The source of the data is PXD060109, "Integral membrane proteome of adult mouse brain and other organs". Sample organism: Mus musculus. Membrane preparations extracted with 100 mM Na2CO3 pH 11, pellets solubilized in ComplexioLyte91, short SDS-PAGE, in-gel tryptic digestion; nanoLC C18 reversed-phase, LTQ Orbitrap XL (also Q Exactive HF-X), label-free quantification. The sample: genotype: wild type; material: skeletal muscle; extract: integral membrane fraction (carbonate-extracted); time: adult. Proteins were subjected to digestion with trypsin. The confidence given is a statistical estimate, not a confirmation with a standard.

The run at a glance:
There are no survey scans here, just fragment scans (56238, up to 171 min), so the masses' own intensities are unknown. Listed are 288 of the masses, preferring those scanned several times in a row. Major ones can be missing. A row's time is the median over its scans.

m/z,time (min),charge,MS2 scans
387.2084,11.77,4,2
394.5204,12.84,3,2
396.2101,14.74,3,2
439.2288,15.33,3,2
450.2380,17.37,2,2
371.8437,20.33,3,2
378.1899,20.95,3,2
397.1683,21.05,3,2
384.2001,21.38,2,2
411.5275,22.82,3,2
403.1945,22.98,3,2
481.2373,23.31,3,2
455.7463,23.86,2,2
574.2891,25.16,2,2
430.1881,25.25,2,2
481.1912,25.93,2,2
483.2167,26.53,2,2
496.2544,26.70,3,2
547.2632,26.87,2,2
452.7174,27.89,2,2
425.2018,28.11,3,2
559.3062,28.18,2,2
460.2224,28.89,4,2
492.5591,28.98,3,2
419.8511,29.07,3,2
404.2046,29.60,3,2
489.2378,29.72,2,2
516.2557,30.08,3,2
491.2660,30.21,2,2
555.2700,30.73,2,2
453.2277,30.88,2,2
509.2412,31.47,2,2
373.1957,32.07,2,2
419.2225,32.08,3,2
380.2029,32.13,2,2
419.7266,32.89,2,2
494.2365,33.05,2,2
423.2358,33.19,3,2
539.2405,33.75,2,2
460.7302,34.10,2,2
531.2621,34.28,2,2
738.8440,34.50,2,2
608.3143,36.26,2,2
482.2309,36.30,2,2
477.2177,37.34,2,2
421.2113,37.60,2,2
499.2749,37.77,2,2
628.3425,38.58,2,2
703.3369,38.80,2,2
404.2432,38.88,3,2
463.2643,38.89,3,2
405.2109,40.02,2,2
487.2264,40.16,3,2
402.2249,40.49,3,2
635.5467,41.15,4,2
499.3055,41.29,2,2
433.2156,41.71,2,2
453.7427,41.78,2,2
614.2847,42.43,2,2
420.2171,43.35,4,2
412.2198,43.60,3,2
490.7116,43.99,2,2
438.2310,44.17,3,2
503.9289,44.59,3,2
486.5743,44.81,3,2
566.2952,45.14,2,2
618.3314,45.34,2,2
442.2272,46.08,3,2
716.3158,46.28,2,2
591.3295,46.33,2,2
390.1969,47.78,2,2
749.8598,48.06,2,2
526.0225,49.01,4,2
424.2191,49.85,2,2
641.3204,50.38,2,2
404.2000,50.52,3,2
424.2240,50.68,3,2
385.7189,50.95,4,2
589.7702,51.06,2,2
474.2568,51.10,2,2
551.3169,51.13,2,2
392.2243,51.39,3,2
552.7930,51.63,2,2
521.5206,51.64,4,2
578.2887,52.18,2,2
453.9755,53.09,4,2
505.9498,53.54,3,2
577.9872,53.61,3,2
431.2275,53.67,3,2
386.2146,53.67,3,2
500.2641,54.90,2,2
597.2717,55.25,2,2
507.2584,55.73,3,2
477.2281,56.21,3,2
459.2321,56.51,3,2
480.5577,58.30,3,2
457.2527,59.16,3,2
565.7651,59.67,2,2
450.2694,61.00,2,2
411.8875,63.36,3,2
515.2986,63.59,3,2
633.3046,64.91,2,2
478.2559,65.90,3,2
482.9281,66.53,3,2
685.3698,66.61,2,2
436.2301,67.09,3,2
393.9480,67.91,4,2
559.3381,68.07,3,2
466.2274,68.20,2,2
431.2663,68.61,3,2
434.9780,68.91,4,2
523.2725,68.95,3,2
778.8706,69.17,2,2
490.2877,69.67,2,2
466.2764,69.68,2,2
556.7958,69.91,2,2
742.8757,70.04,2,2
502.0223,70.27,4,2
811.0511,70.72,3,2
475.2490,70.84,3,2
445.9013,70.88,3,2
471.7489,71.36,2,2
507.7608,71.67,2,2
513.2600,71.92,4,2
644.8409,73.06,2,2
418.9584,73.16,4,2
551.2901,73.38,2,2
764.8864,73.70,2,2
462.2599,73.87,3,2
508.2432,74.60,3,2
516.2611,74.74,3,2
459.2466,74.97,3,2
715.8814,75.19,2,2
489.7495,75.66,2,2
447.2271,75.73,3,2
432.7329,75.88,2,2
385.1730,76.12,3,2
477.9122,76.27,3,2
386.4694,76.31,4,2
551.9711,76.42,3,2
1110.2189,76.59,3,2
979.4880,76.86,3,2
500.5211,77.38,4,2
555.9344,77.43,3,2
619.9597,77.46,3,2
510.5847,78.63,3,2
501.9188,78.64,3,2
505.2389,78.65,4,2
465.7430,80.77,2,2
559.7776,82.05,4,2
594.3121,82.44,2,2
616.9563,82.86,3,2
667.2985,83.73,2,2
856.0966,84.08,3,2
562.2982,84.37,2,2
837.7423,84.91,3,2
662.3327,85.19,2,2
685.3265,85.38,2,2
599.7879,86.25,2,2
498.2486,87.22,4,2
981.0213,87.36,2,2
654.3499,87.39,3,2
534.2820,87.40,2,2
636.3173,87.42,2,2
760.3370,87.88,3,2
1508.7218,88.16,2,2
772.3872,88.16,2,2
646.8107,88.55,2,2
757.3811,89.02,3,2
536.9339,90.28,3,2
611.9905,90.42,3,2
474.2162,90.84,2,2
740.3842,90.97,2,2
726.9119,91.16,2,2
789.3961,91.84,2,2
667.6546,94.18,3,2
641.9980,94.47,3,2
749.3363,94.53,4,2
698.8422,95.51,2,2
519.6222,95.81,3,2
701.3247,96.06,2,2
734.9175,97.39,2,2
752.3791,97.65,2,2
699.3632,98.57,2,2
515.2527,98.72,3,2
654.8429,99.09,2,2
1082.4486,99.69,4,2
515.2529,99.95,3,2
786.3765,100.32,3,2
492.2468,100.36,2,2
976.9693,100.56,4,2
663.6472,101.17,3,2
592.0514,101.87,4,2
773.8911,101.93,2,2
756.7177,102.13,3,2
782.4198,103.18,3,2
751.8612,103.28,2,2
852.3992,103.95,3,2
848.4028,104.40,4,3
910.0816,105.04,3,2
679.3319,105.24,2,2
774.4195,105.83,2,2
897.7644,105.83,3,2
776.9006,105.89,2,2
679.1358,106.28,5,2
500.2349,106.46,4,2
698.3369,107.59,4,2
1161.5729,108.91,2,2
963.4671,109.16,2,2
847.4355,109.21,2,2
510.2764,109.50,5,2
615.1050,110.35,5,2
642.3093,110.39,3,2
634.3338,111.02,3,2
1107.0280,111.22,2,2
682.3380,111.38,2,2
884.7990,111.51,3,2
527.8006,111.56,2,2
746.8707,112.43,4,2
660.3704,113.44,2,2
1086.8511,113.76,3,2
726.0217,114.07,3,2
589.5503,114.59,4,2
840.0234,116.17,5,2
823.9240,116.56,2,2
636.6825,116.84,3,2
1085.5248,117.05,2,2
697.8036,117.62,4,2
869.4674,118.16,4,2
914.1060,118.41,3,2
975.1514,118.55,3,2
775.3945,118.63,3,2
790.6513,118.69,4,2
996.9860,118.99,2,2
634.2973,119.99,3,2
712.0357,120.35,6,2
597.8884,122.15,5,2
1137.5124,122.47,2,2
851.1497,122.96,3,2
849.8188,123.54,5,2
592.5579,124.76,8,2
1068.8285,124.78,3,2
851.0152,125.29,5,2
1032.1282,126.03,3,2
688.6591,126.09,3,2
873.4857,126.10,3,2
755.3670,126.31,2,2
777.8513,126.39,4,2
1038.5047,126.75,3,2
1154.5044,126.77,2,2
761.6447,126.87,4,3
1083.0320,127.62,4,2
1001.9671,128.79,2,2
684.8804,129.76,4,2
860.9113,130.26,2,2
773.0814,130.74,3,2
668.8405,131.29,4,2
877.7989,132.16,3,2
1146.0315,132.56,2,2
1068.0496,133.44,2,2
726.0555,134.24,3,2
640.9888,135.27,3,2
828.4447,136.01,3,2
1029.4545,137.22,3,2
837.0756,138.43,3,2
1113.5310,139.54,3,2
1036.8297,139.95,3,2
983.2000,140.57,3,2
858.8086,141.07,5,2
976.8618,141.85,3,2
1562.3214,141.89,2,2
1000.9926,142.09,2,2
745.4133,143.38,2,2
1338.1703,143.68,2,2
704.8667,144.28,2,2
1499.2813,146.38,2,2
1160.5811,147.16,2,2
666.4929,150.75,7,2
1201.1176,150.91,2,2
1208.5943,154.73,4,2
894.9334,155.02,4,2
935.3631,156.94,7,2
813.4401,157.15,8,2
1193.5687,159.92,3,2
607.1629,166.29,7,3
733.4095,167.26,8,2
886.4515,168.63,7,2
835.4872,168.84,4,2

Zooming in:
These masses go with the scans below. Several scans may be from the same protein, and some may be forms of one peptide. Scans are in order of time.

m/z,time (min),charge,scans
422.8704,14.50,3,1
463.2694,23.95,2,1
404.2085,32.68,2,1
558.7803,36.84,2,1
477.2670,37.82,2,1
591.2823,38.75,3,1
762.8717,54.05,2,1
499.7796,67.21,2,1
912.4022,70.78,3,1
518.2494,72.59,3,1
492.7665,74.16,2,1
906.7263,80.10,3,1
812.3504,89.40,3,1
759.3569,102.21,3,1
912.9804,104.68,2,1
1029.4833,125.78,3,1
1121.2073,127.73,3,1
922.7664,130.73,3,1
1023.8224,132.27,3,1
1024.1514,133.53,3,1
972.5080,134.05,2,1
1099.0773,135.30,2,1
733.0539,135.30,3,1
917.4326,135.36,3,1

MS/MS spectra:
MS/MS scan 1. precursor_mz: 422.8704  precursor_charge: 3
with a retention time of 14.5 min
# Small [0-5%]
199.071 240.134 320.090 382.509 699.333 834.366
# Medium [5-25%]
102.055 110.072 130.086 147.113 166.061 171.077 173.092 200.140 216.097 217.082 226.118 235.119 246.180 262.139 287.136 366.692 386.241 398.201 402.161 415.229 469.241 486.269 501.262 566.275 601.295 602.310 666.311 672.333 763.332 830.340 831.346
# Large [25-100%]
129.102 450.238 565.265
Ions assigned:
m/z 129.102: y1-H2O
m/z 130.086: y1-NH3
m/z 147.113: y1
m/z 200.140: b2
m/z 246.180: y2
m/z 287.136: int(TNA)
m/z 320.090: int(DGM[Oxidation])
m/z 386.241: y4-CH4SO
m/z 398.201: b4-NH3
m/z 402.161: int(TNAD)
m/z 415.229: b4
m/z 450.238: y4
m/z 469.241: b5-NH3
m/z 486.269: b5
m/z 565.265: y5
m/z 601.295: b6
m/z 602.310: y6-CH4SO
m/z 666.311: y6
m/z 763.332: y7-H2O
m/z 834.366: y8-H2O
First choice: AKTNADTDGM[Oxidation]VK
Confidence in the match: 99%
From: Dihydrolipoyl dehydrogenase, mitochondrial (Dld, O08749)

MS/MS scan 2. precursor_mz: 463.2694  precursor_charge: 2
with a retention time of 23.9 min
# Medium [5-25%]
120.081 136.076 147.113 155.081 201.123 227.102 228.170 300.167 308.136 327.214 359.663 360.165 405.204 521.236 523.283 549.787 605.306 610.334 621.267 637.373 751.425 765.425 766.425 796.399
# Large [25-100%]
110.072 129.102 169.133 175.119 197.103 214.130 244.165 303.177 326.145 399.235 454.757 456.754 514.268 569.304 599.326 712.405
Ions assigned:
m/z 175.119: y1
m/z 197.103: b2-NH3
m/z 214.130: b2
m/z 300.167: y5^2+
m/z 327.214: b3
m/z 454.757: parent-NH3^2+
m/z 599.326: y5
m/z 637.373: b6
m/z 712.405: y6
m/z 751.425: b7
First choice: GRIPVNNR
Confidence in the match: 90%
From: Dihydrolipoyl dehydrogenase, mitochondrial (Dld, O08749)

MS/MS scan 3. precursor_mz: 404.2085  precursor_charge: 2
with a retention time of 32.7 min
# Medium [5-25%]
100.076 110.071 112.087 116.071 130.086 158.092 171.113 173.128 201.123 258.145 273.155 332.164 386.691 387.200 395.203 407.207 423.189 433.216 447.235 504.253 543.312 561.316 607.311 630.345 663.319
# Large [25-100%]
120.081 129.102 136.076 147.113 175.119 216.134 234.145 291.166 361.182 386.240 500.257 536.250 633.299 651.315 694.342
Ions assigned:
m/z 112.087: Imm-R-NH3
m/z 120.081: Imm-F
m/z 129.102: a2
m/z 158.092: y1-NH3
m/z 175.119: y1
m/z 395.203: parent-H2O^2+
m/z 433.216: y4
m/z 504.253: y5
m/z 633.299: b7
m/z 651.315: y6
First choice: GVFAGNSR
Confidence in the match: 75%
Close rivals: another sequence or form (25%)

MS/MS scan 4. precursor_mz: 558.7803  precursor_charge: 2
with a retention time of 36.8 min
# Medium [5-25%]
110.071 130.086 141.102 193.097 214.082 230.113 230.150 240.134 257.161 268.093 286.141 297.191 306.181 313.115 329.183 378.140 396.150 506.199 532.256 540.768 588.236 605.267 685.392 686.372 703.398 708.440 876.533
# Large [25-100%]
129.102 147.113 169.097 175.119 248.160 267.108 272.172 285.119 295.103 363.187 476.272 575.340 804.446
Ions assigned:
m/z 129.102: y1-H2O
m/z 130.086: y1-NH3
m/z 147.113: y1
m/z 230.113: int(TQ)
m/z 230.150: y2-H2O
m/z 248.160: y2
m/z 285.119: a4
m/z 295.103: b4-H2O
m/z 313.115: b4
m/z 329.183: int(TQV)
m/z 363.187: y3
m/z 396.150: b5-H2O
m/z 476.272: y4
m/z 575.340: y5
m/z 685.392: y6-H2O
m/z 686.372: y6-NH3
m/z 703.398: y6
m/z 804.446: y7
First choice: AD[Dehydrated]GSTQVIDTK
Confidence in the match: 65%
Close rivals: ADGS[Dehydrated]TQVIDTK (20%); another sequence or form (15%)
The doubt is over which residue is modified.
From: Dihydrolipoyl dehydrogenase, mitochondrial (Dld, O08749)

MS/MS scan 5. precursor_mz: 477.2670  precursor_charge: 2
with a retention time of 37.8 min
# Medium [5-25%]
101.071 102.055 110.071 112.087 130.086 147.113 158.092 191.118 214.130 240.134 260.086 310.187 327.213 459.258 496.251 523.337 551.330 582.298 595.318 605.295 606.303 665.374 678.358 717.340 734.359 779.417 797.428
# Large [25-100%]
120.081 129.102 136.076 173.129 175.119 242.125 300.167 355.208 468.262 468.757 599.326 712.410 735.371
Relative to scan 2, this peptide measures about 28.00 Da heavier. Recurring here: that scan's y1, y5, y5^2+ and y6. Shifted by that mass: that scan's b2 to 242.125, b3 to 355.208, b6 to 665.374, b7 to 779.417.
Ions assigned:
m/z 112.087: Imm-R-NH3
m/z 158.092: y1-NH3
m/z 175.119: y1
m/z 214.130: a2
m/z 242.125: b2
m/z 300.167: y5^2+
m/z 327.213: a3
m/z 355.208: b3
m/z 468.262: parent-H2O^2+
m/z 468.757: parent-NH3^2+
m/z 523.337: a5
m/z 551.330: b5
m/z 582.298: y5-NH3
m/z 599.326: y5
m/z 665.374: b6
m/z 712.410: y6
m/z 779.417: b7
First choice: [Formyl]-GRIPVNNR
Confidence in the match: 75%
Close rivals: another sequence or form (25%)
From: Dihydrolipoyl dehydrogenase, mitochondrial (Dld, O08749), if the peptide is right

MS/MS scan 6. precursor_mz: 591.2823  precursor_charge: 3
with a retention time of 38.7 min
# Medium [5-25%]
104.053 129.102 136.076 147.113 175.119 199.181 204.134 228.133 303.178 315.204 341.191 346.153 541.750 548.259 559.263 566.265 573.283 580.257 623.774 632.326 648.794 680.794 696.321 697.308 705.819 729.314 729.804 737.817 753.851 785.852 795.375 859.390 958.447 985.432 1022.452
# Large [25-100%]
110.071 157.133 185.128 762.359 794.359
Ions assigned:
m/z 104.053: Imm-M
m/z 110.071: Imm-H
m/z 129.102: y1-H2O
m/z 136.076: Imm-Y
m/z 147.113: y1
m/z 157.133: a2
m/z 185.128: b2
m/z 204.134: y2
m/z 228.133: int(LN)
m/z 341.191: y3
m/z 548.259: y9-CH4SO^2+
m/z 559.263: y5
m/z 580.257: y9^2+
m/z 623.774: y10^2+
m/z 632.326: y6-CH4SO
m/z 648.794: y11-CH4SO^2+
m/z 680.794: y11^2+
m/z 696.321: y6
m/z 705.819: y12-CH4SO^2+
m/z 737.817: y12^2+
m/z 762.359: y13-CH4SO^2+
m/z 785.852: y13-NH3^2+
m/z 794.359: y13^2+
m/z 859.390: y7
m/z 958.447: y8-CH4SO
m/z 1022.452: y8
First choice: ALLNNSHYYHM[Oxidation]AHGK
Confidence in the match: 99%
From: Dihydrolipoyl dehydrogenase, mitochondrial (Dld, O08749)

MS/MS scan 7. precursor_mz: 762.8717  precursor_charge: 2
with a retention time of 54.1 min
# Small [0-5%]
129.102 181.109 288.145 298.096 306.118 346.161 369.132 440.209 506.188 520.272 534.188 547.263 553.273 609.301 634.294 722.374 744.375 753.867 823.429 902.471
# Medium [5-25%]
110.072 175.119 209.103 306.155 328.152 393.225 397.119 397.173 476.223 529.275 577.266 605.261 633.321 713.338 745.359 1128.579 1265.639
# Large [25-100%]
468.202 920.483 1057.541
Ions assigned:
m/z 110.072: Imm-H
m/z 175.119: y1
m/z 181.109: int(HA-CO)
m/z 209.103: int(HA)
m/z 298.096: int(C[Carbamidomethyl]H)
m/z 306.155: int(AHP)
m/z 346.161: int(HAH)
m/z 369.132: int(C[Carbamidomethyl]HA)
m/z 393.225: y3
m/z 440.209: a4
m/z 468.202: b4
m/z 520.272: y9-H2O^2+
m/z 529.275: y9^2+
m/z 577.266: a5
m/z 605.261: b5
m/z 609.301: y5
m/z 633.321: y11^2+
m/z 713.338: y12^2+
m/z 753.867: parent-H2O^2+
m/z 823.429: y7
m/z 902.471: y8-H2O
m/z 920.483: y8
m/z 1057.541: y9
m/z 1128.579: y10
m/z 1265.639: y11
First choice: VC[Carbamidomethyl]HAHPTLSEAFR
Confidence in the match: 99%
From: Dihydrolipoyl dehydrogenase, mitochondrial (Dld, O08749)

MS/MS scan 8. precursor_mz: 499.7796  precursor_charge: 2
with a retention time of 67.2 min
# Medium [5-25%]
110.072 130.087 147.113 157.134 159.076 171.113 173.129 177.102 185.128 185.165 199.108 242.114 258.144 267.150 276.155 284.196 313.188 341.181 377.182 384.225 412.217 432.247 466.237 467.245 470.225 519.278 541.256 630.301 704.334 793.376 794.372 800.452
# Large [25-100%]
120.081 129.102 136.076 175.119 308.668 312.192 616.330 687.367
Ions assigned:
m/z 129.102: y1-H2O
m/z 130.087: y1-NH3
m/z 147.113: y1
m/z 157.134: int(IA-CO)
m/z 171.113: a2
m/z 185.128: int(IA)
m/z 199.108: b2
m/z 242.114: int(PSG)
m/z 258.144: y2-H2O
m/z 276.155: y2
m/z 284.196: a3
m/z 308.668: y6^2+
m/z 312.192: b3
m/z 341.181: int(PSGV)
m/z 432.247: y4
m/z 470.225: int(PSGVE)
m/z 519.278: y5
m/z 616.330: y6
m/z 687.367: y7
m/z 800.452: y8
First choice: [Formyl]-AVIAPSGVEK
Confidence in the match: 90%
From: NADH dehydrogenase [ubiquinone] 1 beta subcomplex subunit 11, mitochondrial (Ndufb11, O09111)

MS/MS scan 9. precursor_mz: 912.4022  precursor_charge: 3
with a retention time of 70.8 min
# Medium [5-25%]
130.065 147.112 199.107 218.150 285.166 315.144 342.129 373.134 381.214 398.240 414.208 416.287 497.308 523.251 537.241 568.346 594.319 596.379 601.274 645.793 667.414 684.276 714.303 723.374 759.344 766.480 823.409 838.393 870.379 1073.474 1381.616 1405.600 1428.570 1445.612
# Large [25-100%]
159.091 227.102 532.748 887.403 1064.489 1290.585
Ions assigned:
m/z 147.112: y1
m/z 159.091: Imm-W
m/z 199.107: int(PT)
m/z 218.150: y2
m/z 227.102: int(EP)
m/z 285.166: b2
m/z 315.144: int(QW)
m/z 342.129: int(EDP)
m/z 373.134: int(QED)
m/z 381.214: y3
m/z 414.208: b3
m/z 532.748: y9^2+
m/z 537.241: b8^2+
m/z 594.319: y5
m/z 601.274: b9^2+
m/z 645.793: y11^2+
m/z 714.303: b11-H2O^2+
m/z 723.374: y6
m/z 759.344: b6
m/z 823.409: b7-CH4SO
m/z 838.393: y7
m/z 870.379: b7-NH3
m/z 887.403: b7
m/z 1064.489: y9
m/z 1073.474: b8
m/z 1290.585: y11
m/z 1381.616: b11-CH4SO
m/z 1405.600: y12
m/z 1428.570: b11-NH3
m/z 1445.612: b11
First choice: QREPTM[Oxidation]QWQEDPEPEDENVYAK
Confidence in the match: 99%
From: NADH dehydrogenase [ubiquinone] 1 beta subcomplex subunit 11, mitochondrial (Ndufb11, O09111)

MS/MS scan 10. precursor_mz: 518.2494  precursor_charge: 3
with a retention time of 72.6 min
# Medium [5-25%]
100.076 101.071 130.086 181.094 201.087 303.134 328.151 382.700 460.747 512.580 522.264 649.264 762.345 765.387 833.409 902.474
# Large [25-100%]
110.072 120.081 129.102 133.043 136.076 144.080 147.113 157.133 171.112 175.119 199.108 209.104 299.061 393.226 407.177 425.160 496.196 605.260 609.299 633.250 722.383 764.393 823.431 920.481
Compared with scan 7, the neutral mass is about 28.00 Da heavier. The peaks in common include scan 7's y1, y3, y5, y7 and y8. Shifted by that mass: scan 7's b4 to 496.196, b5 to 633.250.
Ions assigned:
m/z 100.076: a1
m/z 110.072: Imm-H
m/z 120.081: Imm-F
m/z 133.043: Imm-C(cam)
m/z 171.112: int(PT-CO)
m/z 175.119: y1
m/z 199.108: int(PT)
m/z 201.087: int(EA)
m/z 209.104: int(HA)
m/z 393.226: y3
m/z 407.177: b7-H2O^2+
m/z 425.160: b3
m/z 460.747: y8^2+
m/z 496.196: b4
m/z 512.580: parent-NH3^3+
m/z 522.264: y4
m/z 605.260: a5
m/z 609.299: y5
m/z 633.250: b5
m/z 722.383: y6
m/z 823.431: y7
m/z 902.474: y8-H2O
m/z 920.481: y8
First choice: [Formyl]-VC[Carbamidomethyl]HAHPTLSEAFR
Confidence in the match: 90%
From: Dihydrolipoyl dehydrogenase, mitochondrial (Dld, O08749)

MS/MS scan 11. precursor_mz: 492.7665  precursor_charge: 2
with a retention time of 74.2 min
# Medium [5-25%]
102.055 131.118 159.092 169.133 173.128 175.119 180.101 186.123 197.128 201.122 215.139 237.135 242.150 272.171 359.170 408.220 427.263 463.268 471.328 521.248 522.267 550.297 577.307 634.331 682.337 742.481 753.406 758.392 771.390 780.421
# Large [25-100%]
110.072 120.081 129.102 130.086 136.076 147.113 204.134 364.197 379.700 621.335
Ions assigned:
m/z 110.072: Imm-H
m/z 120.081: Imm-F
m/z 129.102: y1-H2O
m/z 130.086: y1-NH3
m/z 147.113: y1
m/z 186.123: y2-H2O
m/z 204.134: y2
m/z 237.135: int(VH)
m/z 364.197: b3
m/z 379.700: y7^2+
m/z 408.220: y4
m/z 463.268: b4
m/z 522.267: y5
m/z 577.307: b5
m/z 621.335: y6
m/z 634.331: b6
m/z 758.392: y7
First choice: [Formyl]-VVHVNGFGK
Confidence in the match: 85%
Close rivals: another sequence or form (15%)
From: Dihydrolipoyl dehydrogenase, mitochondrial (Dld, O08749)

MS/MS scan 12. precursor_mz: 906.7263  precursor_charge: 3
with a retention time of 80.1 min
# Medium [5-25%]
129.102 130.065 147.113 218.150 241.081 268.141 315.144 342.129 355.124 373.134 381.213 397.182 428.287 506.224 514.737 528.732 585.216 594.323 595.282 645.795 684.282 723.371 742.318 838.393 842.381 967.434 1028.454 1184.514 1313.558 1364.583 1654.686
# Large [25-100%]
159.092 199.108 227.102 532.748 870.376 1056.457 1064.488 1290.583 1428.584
Against scan 9, this peptide measures about 17.03 Da lighter. Recurring here: that scan's y3, y5, y6, y7, y9, y9^2+, y11 and y11^2+. Moved by the same mass: scan 9's b2 to 268.141, b3 to 397.182, b6 to 742.318, b7 to 870.376, b8 to 1056.457.
Ions assigned:
m/z 129.102: y1-H2O
m/z 147.113: y1
m/z 159.092: Imm-W
m/z 199.108: int(PT)
m/z 218.150: y2
m/z 227.102: int(EP)
m/z 268.141: b2
m/z 315.144: int(QW)
m/z 342.129: int(EDP)
m/z 355.124: int(QED-H2O)
m/z 373.134: int(QED)
m/z 381.213: y3
m/z 397.182: b3
m/z 506.224: int(ENVY)
m/z 528.732: b8^2+
m/z 532.748: y9^2+
m/z 585.216: int(PEDEN)
m/z 594.323: y5
m/z 595.282: b5
m/z 645.795: y11^2+
m/z 684.282: int(PEDENV)
m/z 723.371: y6
m/z 742.318: b6
m/z 838.393: y7
m/z 842.381: a7
m/z 870.376: b7
m/z 967.434: y8
m/z 1028.454: a8
m/z 1056.457: b8
m/z 1064.488: y9
m/z 1184.514: b9
m/z 1290.583: y11
m/z 1313.558: b10
m/z 1364.583: b11-CH4SO
m/z 1428.584: b11
m/z 1654.686: b13
First choice: [Gln->pyro-Glu]-QREPTM[Oxidation]QWQEDPEPEDENVYAK
Confidence in the match: 99%
From: NADH dehydrogenase [ubiquinone] 1 beta subcomplex subunit 11, mitochondrial (Ndufb11, O09111)

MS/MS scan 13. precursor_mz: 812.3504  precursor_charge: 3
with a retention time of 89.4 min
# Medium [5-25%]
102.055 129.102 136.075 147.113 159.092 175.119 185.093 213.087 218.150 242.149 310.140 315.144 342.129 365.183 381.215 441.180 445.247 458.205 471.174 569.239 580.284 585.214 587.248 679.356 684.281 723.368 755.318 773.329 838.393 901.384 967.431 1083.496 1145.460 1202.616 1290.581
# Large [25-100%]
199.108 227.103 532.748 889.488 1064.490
Against scan 9, the neutral mass is about 300.16 Da lighter. Recurring here: scan 9's y1, y2, y3, y6, y7, y9, y9^2+ and y11. Shifted by that mass: scan 9's b7 to 587.248 (b5 here), b8 to 773.329 (b6 here), b11 to 1145.460 (b9 here).
Ions assigned:
m/z 102.055: a1
m/z 129.102: y1-H2O
m/z 136.075: Imm-Y
m/z 147.113: y1
m/z 159.092: Imm-W
m/z 185.093: int(DP-CO)
m/z 199.108: a2
m/z 213.087: int(DP)
m/z 218.150: y2
m/z 227.103: b2
m/z 310.140: b3-H2O
m/z 315.144: int(QW)
m/z 342.129: int(EDP)
m/z 381.215: y3
m/z 441.180: b4-H2O
m/z 458.205: int(PTMQ)
m/z 471.174: int(EDPE)
m/z 532.748: y9^2+
m/z 569.239: b5-H2O
m/z 585.214: int(PEDEN)
m/z 587.248: b5
m/z 684.281: int(PEDENV)
m/z 723.368: y6
m/z 755.318: b6-H2O
m/z 773.329: b6
m/z 838.393: y7
m/z 901.384: b7
m/z 967.431: y8
m/z 1064.490: y9
m/z 1145.460: b9
m/z 1290.581: y11
First choice: EPTMQWQEDPEPEDENVYAK
Confidence in the match: 99%
From: NADH dehydrogenase [ubiquinone] 1 beta subcomplex subunit 11, mitochondrial (Ndufb11, O09111)
Likely also present: LQETLSSTEEDPSEPLVQNYR [z=3] - y1 175.119, b2 242.149, y4 580.284, y5 679.356, y7 889.488, y10 1202.616

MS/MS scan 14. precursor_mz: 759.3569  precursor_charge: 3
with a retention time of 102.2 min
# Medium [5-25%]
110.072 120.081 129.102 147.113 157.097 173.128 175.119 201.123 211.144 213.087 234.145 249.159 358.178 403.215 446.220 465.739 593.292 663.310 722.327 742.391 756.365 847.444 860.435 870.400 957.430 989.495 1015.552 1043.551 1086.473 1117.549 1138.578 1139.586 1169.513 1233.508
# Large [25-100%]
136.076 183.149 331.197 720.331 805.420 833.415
Ions assigned:
m/z 120.081: Imm-F
m/z 129.102: y1-H2O
m/z 136.076: Imm-Y
m/z 147.113: y1
m/z 157.097: y3-H2O^2+
m/z 183.149: int(LP-CO)
m/z 211.144: int(LP)
m/z 213.087: int(DP)
m/z 234.145: y2
m/z 331.197: y3
m/z 358.178: int(PIM[Oxidation])
m/z 446.220: y4
m/z 465.739: b8^2+
m/z 593.292: y5
m/z 663.310: b5
m/z 720.331: b6
m/z 722.327: y12^2+
m/z 805.420: a7
m/z 833.415: b7
m/z 870.400: y7
m/z 957.430: y8
m/z 1015.552: a9
m/z 1043.551: b9
m/z 1086.473: y9
m/z 1169.513: y10-CH4SO
m/z 1233.508: y10
First choice: YREVN[Deamidated]GLPIM[Oxidation]ESNYFDPSK
Confidence in the match: 95%
From: NADH dehydrogenase [ubiquinone] 1 beta subcomplex subunit 11, mitochondrial (Ndufb11, O09111)

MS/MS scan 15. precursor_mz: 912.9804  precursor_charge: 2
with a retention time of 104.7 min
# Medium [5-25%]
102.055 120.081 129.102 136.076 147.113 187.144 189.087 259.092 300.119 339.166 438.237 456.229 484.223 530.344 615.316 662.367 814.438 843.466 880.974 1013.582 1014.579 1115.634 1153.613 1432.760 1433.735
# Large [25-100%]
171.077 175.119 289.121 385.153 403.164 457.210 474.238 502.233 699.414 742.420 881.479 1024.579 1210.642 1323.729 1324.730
Ions assigned: none
First choice: unidentified

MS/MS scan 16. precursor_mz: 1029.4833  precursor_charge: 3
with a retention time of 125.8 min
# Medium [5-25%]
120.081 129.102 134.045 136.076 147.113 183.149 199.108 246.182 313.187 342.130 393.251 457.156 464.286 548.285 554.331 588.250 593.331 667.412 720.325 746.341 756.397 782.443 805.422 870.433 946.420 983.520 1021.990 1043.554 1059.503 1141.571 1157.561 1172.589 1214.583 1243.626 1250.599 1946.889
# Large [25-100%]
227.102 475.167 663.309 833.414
Relative to scan 14, this peptide measures about 810.38 Da heavier. Recurring here: scan 14's b5, b6, b7 and b9. Shifted by that mass: that scan's y3 to 1141.571 (y10 here).
Ions assigned:
m/z 120.081: Imm-F
m/z 134.045: y1
m/z 136.076: Imm-Y
m/z 199.108: int(PE-CO)
m/z 227.102: int(PE)
m/z 313.187: int(PSK)
m/z 342.130: int(PED)
m/z 457.156: y4-H2O
m/z 475.167: y4
m/z 548.285: b4
m/z 554.331: int(PSKIQ)
m/z 588.250: y5
m/z 663.309: b5
m/z 667.412: int(PSKIQL)
m/z 720.325: b6
m/z 805.422: a7
m/z 833.414: b7
m/z 1043.554: b9
m/z 1141.571: y10
First choice: YREVN[Deamidated]GLPIM[Oxidation]ESNYFDPSKIQLPEDD
Confidence in the match: 80%
Close rivals: YREVN[Deamidated]GLPIMESNYFDP[Oxidation]SKIQLPEDD (5%)
The doubt is over which residue is modified.
From: NADH dehydrogenase [ubiquinone] 1 beta subcomplex subunit 11, mitochondrial (Ndufb11, O09111)

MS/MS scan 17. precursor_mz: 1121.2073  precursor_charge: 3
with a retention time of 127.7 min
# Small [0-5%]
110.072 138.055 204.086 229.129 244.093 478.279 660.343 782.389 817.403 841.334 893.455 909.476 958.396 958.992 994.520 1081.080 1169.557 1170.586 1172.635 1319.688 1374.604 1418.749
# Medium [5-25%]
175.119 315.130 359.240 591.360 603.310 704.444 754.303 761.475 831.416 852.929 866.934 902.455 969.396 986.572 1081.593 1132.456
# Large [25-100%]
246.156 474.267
Ions assigned:
m/z 110.072: Imm-H
m/z 175.119: y1
m/z 229.129: y2-NH3
m/z 244.093: int(NE)
m/z 246.156: y2
m/z 315.130: int(NEA)
m/z 359.240: y3
m/z 474.267: y4
m/z 478.279: b5
m/z 591.360: b6
m/z 603.310: y5
m/z 660.343: b14^2+
m/z 704.444: b7
m/z 754.303: y6
m/z 761.475: b8
m/z 831.416: b17^2+
m/z 841.334: y7
m/z 866.934: b18^2+
m/z 893.455: b19-H2O^2+
m/z 902.455: b19^2+
m/z 958.992: b20^2+
m/z 969.396: y9
m/z 986.572: b11
m/z 994.520: b21^2+
m/z 1132.456: y10
m/z 1172.635: b13
m/z 1319.688: b14
m/z 1418.749: b15
First choice: VLGAHILGPGAGEM[Oxidation]VNEAALALEYGASC[Trioxidation]EDIAR
Confidence in the match: 85%
Close rivals: another sequence or form (15%)
From: Dihydrolipoyl dehydrogenase, mitochondrial (Dld, O08749)

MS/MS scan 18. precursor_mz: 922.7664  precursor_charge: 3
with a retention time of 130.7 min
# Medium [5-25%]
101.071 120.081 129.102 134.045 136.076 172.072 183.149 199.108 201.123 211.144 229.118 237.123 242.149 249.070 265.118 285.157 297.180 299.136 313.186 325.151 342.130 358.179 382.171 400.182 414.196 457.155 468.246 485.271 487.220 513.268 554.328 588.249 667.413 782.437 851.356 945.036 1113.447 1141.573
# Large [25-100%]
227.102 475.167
Ions assigned:
m/z 101.071: Imm-Q
m/z 120.081: Imm-F
m/z 134.045: y1
m/z 136.076: Imm-Y
m/z 172.072: int(NG)
m/z 183.149: int(LP-CO)
m/z 199.108: int(PE-CO)
m/z 201.123: a2
m/z 211.144: int(LP)
m/z 227.102: int(PE)
m/z 229.118: b2
m/z 242.149: int(IQ)
m/z 249.070: y2
m/z 285.157: int(NGL)
m/z 313.186: int(PSK)
m/z 325.151: b3-H2O
m/z 342.130: int(PED)
m/z 358.179: int(PIM[Oxidation])
m/z 382.171: b4-H2O
m/z 400.182: b4
m/z 457.155: y4-H2O
m/z 468.246: int(QLPE)
m/z 475.167: y4
m/z 485.271: a5
m/z 487.220: int(PIM[Oxidation]E)
m/z 513.268: b5
m/z 554.328: int(PSKIQ)
m/z 588.249: y5
m/z 667.413: int(PSKIQL)
m/z 1141.573: y10
First choice: EVNGLPIM[Oxidation]ESNYFDPSKIQLPEDD
Confidence in the match: 90%
From: NADH dehydrogenase [ubiquinone] 1 beta subcomplex subunit 11, mitochondrial (Ndufb11, O09111)

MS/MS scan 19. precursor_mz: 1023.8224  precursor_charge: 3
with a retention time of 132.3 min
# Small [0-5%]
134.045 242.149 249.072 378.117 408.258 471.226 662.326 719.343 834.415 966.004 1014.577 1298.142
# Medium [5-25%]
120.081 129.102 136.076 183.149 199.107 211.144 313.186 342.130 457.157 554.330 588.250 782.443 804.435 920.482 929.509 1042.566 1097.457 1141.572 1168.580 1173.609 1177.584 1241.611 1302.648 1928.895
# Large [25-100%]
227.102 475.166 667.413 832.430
Compared with scan 18, this peptide measures about 303.17 Da heavier. The peaks in common include scan 18's y1, y2, y4, y5 and y10.
Ions assigned:
m/z 120.081: Imm-F
m/z 134.045: y1
m/z 136.076: Imm-Y
m/z 183.149: int(LP-CO)
m/z 199.107: int(PE-CO)
m/z 211.144: int(LP)
m/z 227.102: int(PE)
m/z 242.149: int(IQ)
m/z 249.072: y2
m/z 313.186: int(PSK)
m/z 342.130: int(PED)
m/z 378.117: y3
m/z 457.157: y4-H2O
m/z 471.226: int(PIME)
m/z 475.166: y4
m/z 554.330: int(PSKIQ)
m/z 588.250: y5
m/z 662.326: b5
m/z 667.413: int(PSKIQL)
m/z 719.343: b6
m/z 804.435: a7
m/z 832.430: b7
m/z 1014.577: a9
m/z 1042.566: b9
m/z 1141.572: y10
m/z 1168.580: b20-H2O^2+
m/z 1173.609: b10
m/z 1177.584: b20^2+
m/z 1241.611: b21^2+
m/z 1298.142: b22^2+
m/z 1302.648: b11
m/z 1928.895: b16
First choice: YREVNGLPIMESNYFDPSKIQLPEDD
Confidence in the match: 99%
From: NADH dehydrogenase [ubiquinone] 1 beta subcomplex subunit 11, mitochondrial (Ndufb11, O09111)

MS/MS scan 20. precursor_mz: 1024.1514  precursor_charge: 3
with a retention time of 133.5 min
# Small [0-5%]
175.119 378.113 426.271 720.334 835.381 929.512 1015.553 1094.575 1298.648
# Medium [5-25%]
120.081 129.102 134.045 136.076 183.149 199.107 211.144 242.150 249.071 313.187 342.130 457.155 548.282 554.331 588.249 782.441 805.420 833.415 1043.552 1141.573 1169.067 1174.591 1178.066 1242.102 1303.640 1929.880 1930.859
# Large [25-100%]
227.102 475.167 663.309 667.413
Compared with scan 19, this peptide measures about 0.99 Da heavier. Recurring here: scan 19's y1, y2, y3, y4, y5 and y10. Shifted by that mass: that scan's b5 to 663.309, b6 to 720.334, b7 to 833.415, b9 to 1043.552, b10 to 1174.591.
Ions assigned:
m/z 120.081: Imm-F
m/z 134.045: y1
m/z 136.076: Imm-Y
m/z 183.149: int(LP-CO)
m/z 199.107: int(PE-CO)
m/z 211.144: int(LP)
m/z 227.102: int(PE)
m/z 242.150: int(IQ)
m/z 249.071: y2
m/z 313.187: int(PSK)
m/z 342.130: int(PED)
m/z 378.113: y3
m/z 426.271: int(PSKI)
m/z 457.155: y4-H2O
m/z 475.167: y4
m/z 548.282: b4
m/z 554.331: int(PSKIQ)
m/z 588.249: y5
m/z 663.309: b5
m/z 667.413: int(PSKIQL)
m/z 720.334: b6
m/z 805.420: a7
m/z 833.415: b7
m/z 1015.553: a9
m/z 1043.552: b9
m/z 1141.573: y10
m/z 1169.067: b20-H2O^2+
m/z 1174.591: b10
m/z 1178.066: b20^2+
m/z 1242.102: b21^2+
m/z 1298.648: b22^2+
m/z 1303.640: b11
m/z 1929.880: b16
First choice: YREVN[Deamidated]GLPIMESNYFDPSKIQLPEDD
Confidence in the match: 98%
From: NADH dehydrogenase [ubiquinone] 1 beta subcomplex subunit 11, mitochondrial (Ndufb11, O09111)

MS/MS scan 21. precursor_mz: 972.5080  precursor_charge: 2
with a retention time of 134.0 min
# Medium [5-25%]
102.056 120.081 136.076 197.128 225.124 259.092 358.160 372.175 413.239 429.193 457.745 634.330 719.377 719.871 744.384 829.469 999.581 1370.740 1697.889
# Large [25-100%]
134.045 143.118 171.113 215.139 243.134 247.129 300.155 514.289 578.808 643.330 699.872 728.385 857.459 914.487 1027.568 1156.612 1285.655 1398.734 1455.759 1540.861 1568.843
Ions assigned:
m/z 102.056: Imm-E
m/z 120.081: Imm-F
m/z 134.045: y1
m/z 143.118: int(LG-CO)
m/z 171.113: int(LG)
m/z 215.139: int(LE-CO)
m/z 225.124: int(LE-H2O)
m/z 243.134: int(LE)
m/z 247.129: y2
m/z 259.092: int(EE)
m/z 300.155: int(GLE)
m/z 358.160: y3-H2O
m/z 372.175: int(LEE)
m/z 413.239: int(LGLE)
m/z 457.745: b8^2+
m/z 514.289: b9^2+
m/z 578.808: b10^2+
m/z 634.330: b11-H2O^2+
m/z 643.330: b11^2+
m/z 699.872: b12^2+
m/z 719.377: b13-H2O^2+
m/z 719.871: b13-NH3^2+
m/z 728.385: b13^2+
m/z 744.384: b6
m/z 829.469: a7
m/z 857.459: b7
m/z 914.487: b8
m/z 1027.568: b9
m/z 1156.612: b10
m/z 1285.655: b11
m/z 1370.740: a12
m/z 1398.734: b12
m/z 1455.759: b13
m/z 1568.843: b14
m/z 1697.889: b15
First choice: RPFTQNLGLEELGIELD
Confidence in the match: 99%
From: Dihydrolipoyl dehydrogenase, mitochondrial (Dld, O08749)

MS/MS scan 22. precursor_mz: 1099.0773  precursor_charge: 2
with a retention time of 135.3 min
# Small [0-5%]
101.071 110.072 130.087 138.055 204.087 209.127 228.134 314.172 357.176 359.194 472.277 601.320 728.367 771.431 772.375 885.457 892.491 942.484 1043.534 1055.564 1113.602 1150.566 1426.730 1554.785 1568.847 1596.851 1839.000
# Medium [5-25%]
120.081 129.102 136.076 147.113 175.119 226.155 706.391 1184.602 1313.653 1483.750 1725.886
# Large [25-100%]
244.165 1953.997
Ions assigned:
m/z 101.071: Imm-Q
m/z 120.081: Imm-F
m/z 129.102: y1-H2O
m/z 130.087: y1-NH3
m/z 147.113: y1
m/z 226.155: y2-H2O
m/z 228.134: int(NL)
m/z 244.165: y2
m/z 359.194: y3
m/z 472.277: y4
m/z 601.320: y5
m/z 771.431: y7
m/z 772.375: b6
m/z 885.457: b7
m/z 942.484: b8
m/z 1055.564: b9
m/z 1184.602: b10
m/z 1313.653: b11
m/z 1426.730: b12
m/z 1483.750: b13
m/z 1568.847: a14
m/z 1596.851: b14
m/z 1725.886: b15
m/z 1953.997: b17
First choice: [Formyl]-RPFTQNLGLEELGIELDPK
Confidence in the match: 50%
Close rivals: RPFT[Formyl]QNLGLEELGIELDPK (20%); another sequence or form (30%)
The doubt is over which residue is modified.
From: Dihydrolipoyl dehydrogenase, mitochondrial (Dld, O08749), if the peptide is right

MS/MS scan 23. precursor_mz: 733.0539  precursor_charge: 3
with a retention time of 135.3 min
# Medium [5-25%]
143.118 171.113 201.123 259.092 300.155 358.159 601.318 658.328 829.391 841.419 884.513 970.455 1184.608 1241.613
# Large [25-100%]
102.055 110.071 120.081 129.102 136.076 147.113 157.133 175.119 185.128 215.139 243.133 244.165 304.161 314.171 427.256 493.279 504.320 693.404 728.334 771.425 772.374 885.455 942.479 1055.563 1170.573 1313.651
Ions assigned:
m/z 102.055: Imm-E
m/z 120.081: Imm-F
m/z 129.102: y1-H2O
m/z 147.113: y1
m/z 244.165: y2
m/z 300.155: int(GLE)
m/z 358.159: int(ELD)
m/z 601.318: y5
m/z 658.328: b5
m/z 771.425: y7
m/z 772.374: b6
m/z 884.513: y8
m/z 885.455: b7
m/z 942.479: b8
m/z 1055.563: b9
m/z 1184.608: b10
m/z 1313.651: b11
First choice: [Formyl]-RPFTQNLGLEELGIELDPK
Confidence in the match: 55%
Close rivals: RPFT[Formyl]QNLGLEELGIELDPK (20%); another sequence or form (25%)
The doubt is over which residue is modified.
From: Dihydrolipoyl dehydrogenase, mitochondrial (Dld, O08749), if the peptide is right

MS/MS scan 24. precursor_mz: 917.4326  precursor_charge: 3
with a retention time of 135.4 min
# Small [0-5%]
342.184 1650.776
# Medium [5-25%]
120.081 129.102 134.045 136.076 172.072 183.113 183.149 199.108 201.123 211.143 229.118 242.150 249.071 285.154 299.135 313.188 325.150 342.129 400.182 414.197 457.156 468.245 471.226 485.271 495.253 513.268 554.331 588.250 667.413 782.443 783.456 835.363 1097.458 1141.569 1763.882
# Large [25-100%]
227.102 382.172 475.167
Compared with scan 18, the neutral mass is about 16.00 Da lighter. The peaks in common include that scan's b2, b4, b5, y1, y2, y4, y5 and y10.
Ions assigned:
m/z 120.081: Imm-F
m/z 134.045: y1
m/z 136.076: Imm-Y
m/z 172.072: int(NG)
m/z 183.149: int(LP-CO)
m/z 199.108: int(PE-CO)
m/z 201.123: a2
m/z 211.143: int(LP)
m/z 227.102: int(PE)
m/z 229.118: b2
m/z 242.150: int(IQ)
m/z 249.071: y2
m/z 285.154: int(NGL)
m/z 313.188: int(PSK)
m/z 325.150: b3-H2O
m/z 342.129: int(PED)
m/z 342.184: int(PIM)
m/z 382.172: b4-H2O
m/z 400.182: b4
m/z 457.156: y4-H2O
m/z 468.245: int(QLPE)
m/z 471.226: int(PIME)
m/z 475.167: y4
m/z 485.271: a5
m/z 495.253: b5-H2O
m/z 513.268: b5
m/z 554.331: int(PSKIQ)
m/z 588.250: y5
m/z 667.413: int(PSKIQL)
m/z 1141.569: y10
First choice: EVNGLPIMESNYFDPSKIQLPEDD
Confidence in the match: 90%
From: NADH dehydrogenase [ubiquinone] 1 beta subcomplex subunit 11, mitochondrial (Ndufb11, O09111)

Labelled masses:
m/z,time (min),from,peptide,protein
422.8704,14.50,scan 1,AKTNADTDGM[Oxidation]VK,Dld
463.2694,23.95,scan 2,GRIPVNNR,Dld
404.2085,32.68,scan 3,GVFAGNSR (uncertain),-
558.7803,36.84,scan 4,AD[Dehydrated]GSTQVIDTK (site uncertain),Dld
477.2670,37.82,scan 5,[Formyl]-GRIPVNNR (uncertain),"Dld, if the peptide is right"
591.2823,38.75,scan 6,ALLNNSHYYHM[Oxidation]AHGK,Dld
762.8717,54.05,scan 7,VC[Carbamidomethyl]HAHPTLSEAFR,Dld
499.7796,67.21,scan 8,[Formyl]-AVIAPSGVEK,Ndufb11
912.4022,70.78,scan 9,QREPTM[Oxidation]QWQEDPEPEDENVYAK,Ndufb11
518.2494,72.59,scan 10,[Formyl]-VC[Carbamidomethyl]HAHPTLSEAFR,Dld
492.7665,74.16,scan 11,[Formyl]-VVHVNGFGK,Dld
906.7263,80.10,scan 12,[Gln->pyro-Glu]-QREPTM[Oxidation]QWQEDPEPEDENVYAK,Ndufb11
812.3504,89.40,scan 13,EPTMQWQEDPEPEDENVYAK,Ndufb11
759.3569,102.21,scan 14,YREVN[Deamidated]GLPIM[Oxidation]ESNYFDPSK,Ndufb11
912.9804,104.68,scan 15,unlabelled,-
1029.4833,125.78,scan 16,YREVN[Deamidated]GLPIM[Oxidation]ESNYFDPSKIQLPEDD (site uncertain),Ndufb11
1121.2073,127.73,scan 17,VLGAHILGPGAGEM[Oxidation]VNEAALALEYGASC[Trioxidation]EDIAR,Dld
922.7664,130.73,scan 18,EVNGLPIM[Oxidation]ESNYFDPSKIQLPEDD,Ndufb11
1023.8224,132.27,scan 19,YREVNGLPIMESNYFDPSKIQLPEDD,Ndufb11
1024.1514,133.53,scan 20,YREVN[Deamidated]GLPIMESNYFDPSKIQLPEDD,Ndufb11
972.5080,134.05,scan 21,RPFTQNLGLEELGIELD,Dld
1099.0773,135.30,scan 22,[Formyl]-RPFTQNLGLEELGIELDPK (only a guess),"Dld, if the peptide is right"
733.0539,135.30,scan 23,[Formyl]-RPFTQNLGLEELGIELDPK (uncertain),"Dld, if the peptide is right"
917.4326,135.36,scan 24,EVNGLPIMESNYFDPSKIQLPEDD,Ndufb11

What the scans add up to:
- Scans 1, 2, 4, 6, 7, 10, 11, 17 and 21: 8 peptides of Dihydrolipoyl dehydrogenase, mitochondrial (Dld, O08749). These scans cover residues 90-104, 147-155, 167-177, 316-332, 335-342, 429-440 and 450-495 of its 509 residues. Scans 5, 22 and 23 may belong here too.
- Scans 8, 9, 12, 13, 14, 16, 18, 19, 20 and 24: 6 peptides of NADH dehydrogenase [ubiquinone] 1 beta subcomplex subunit 11, mitochondrial (Ndufb11, O09111). These scans cover residues 34-43, 46-67 and 126-151 of its 151 residues.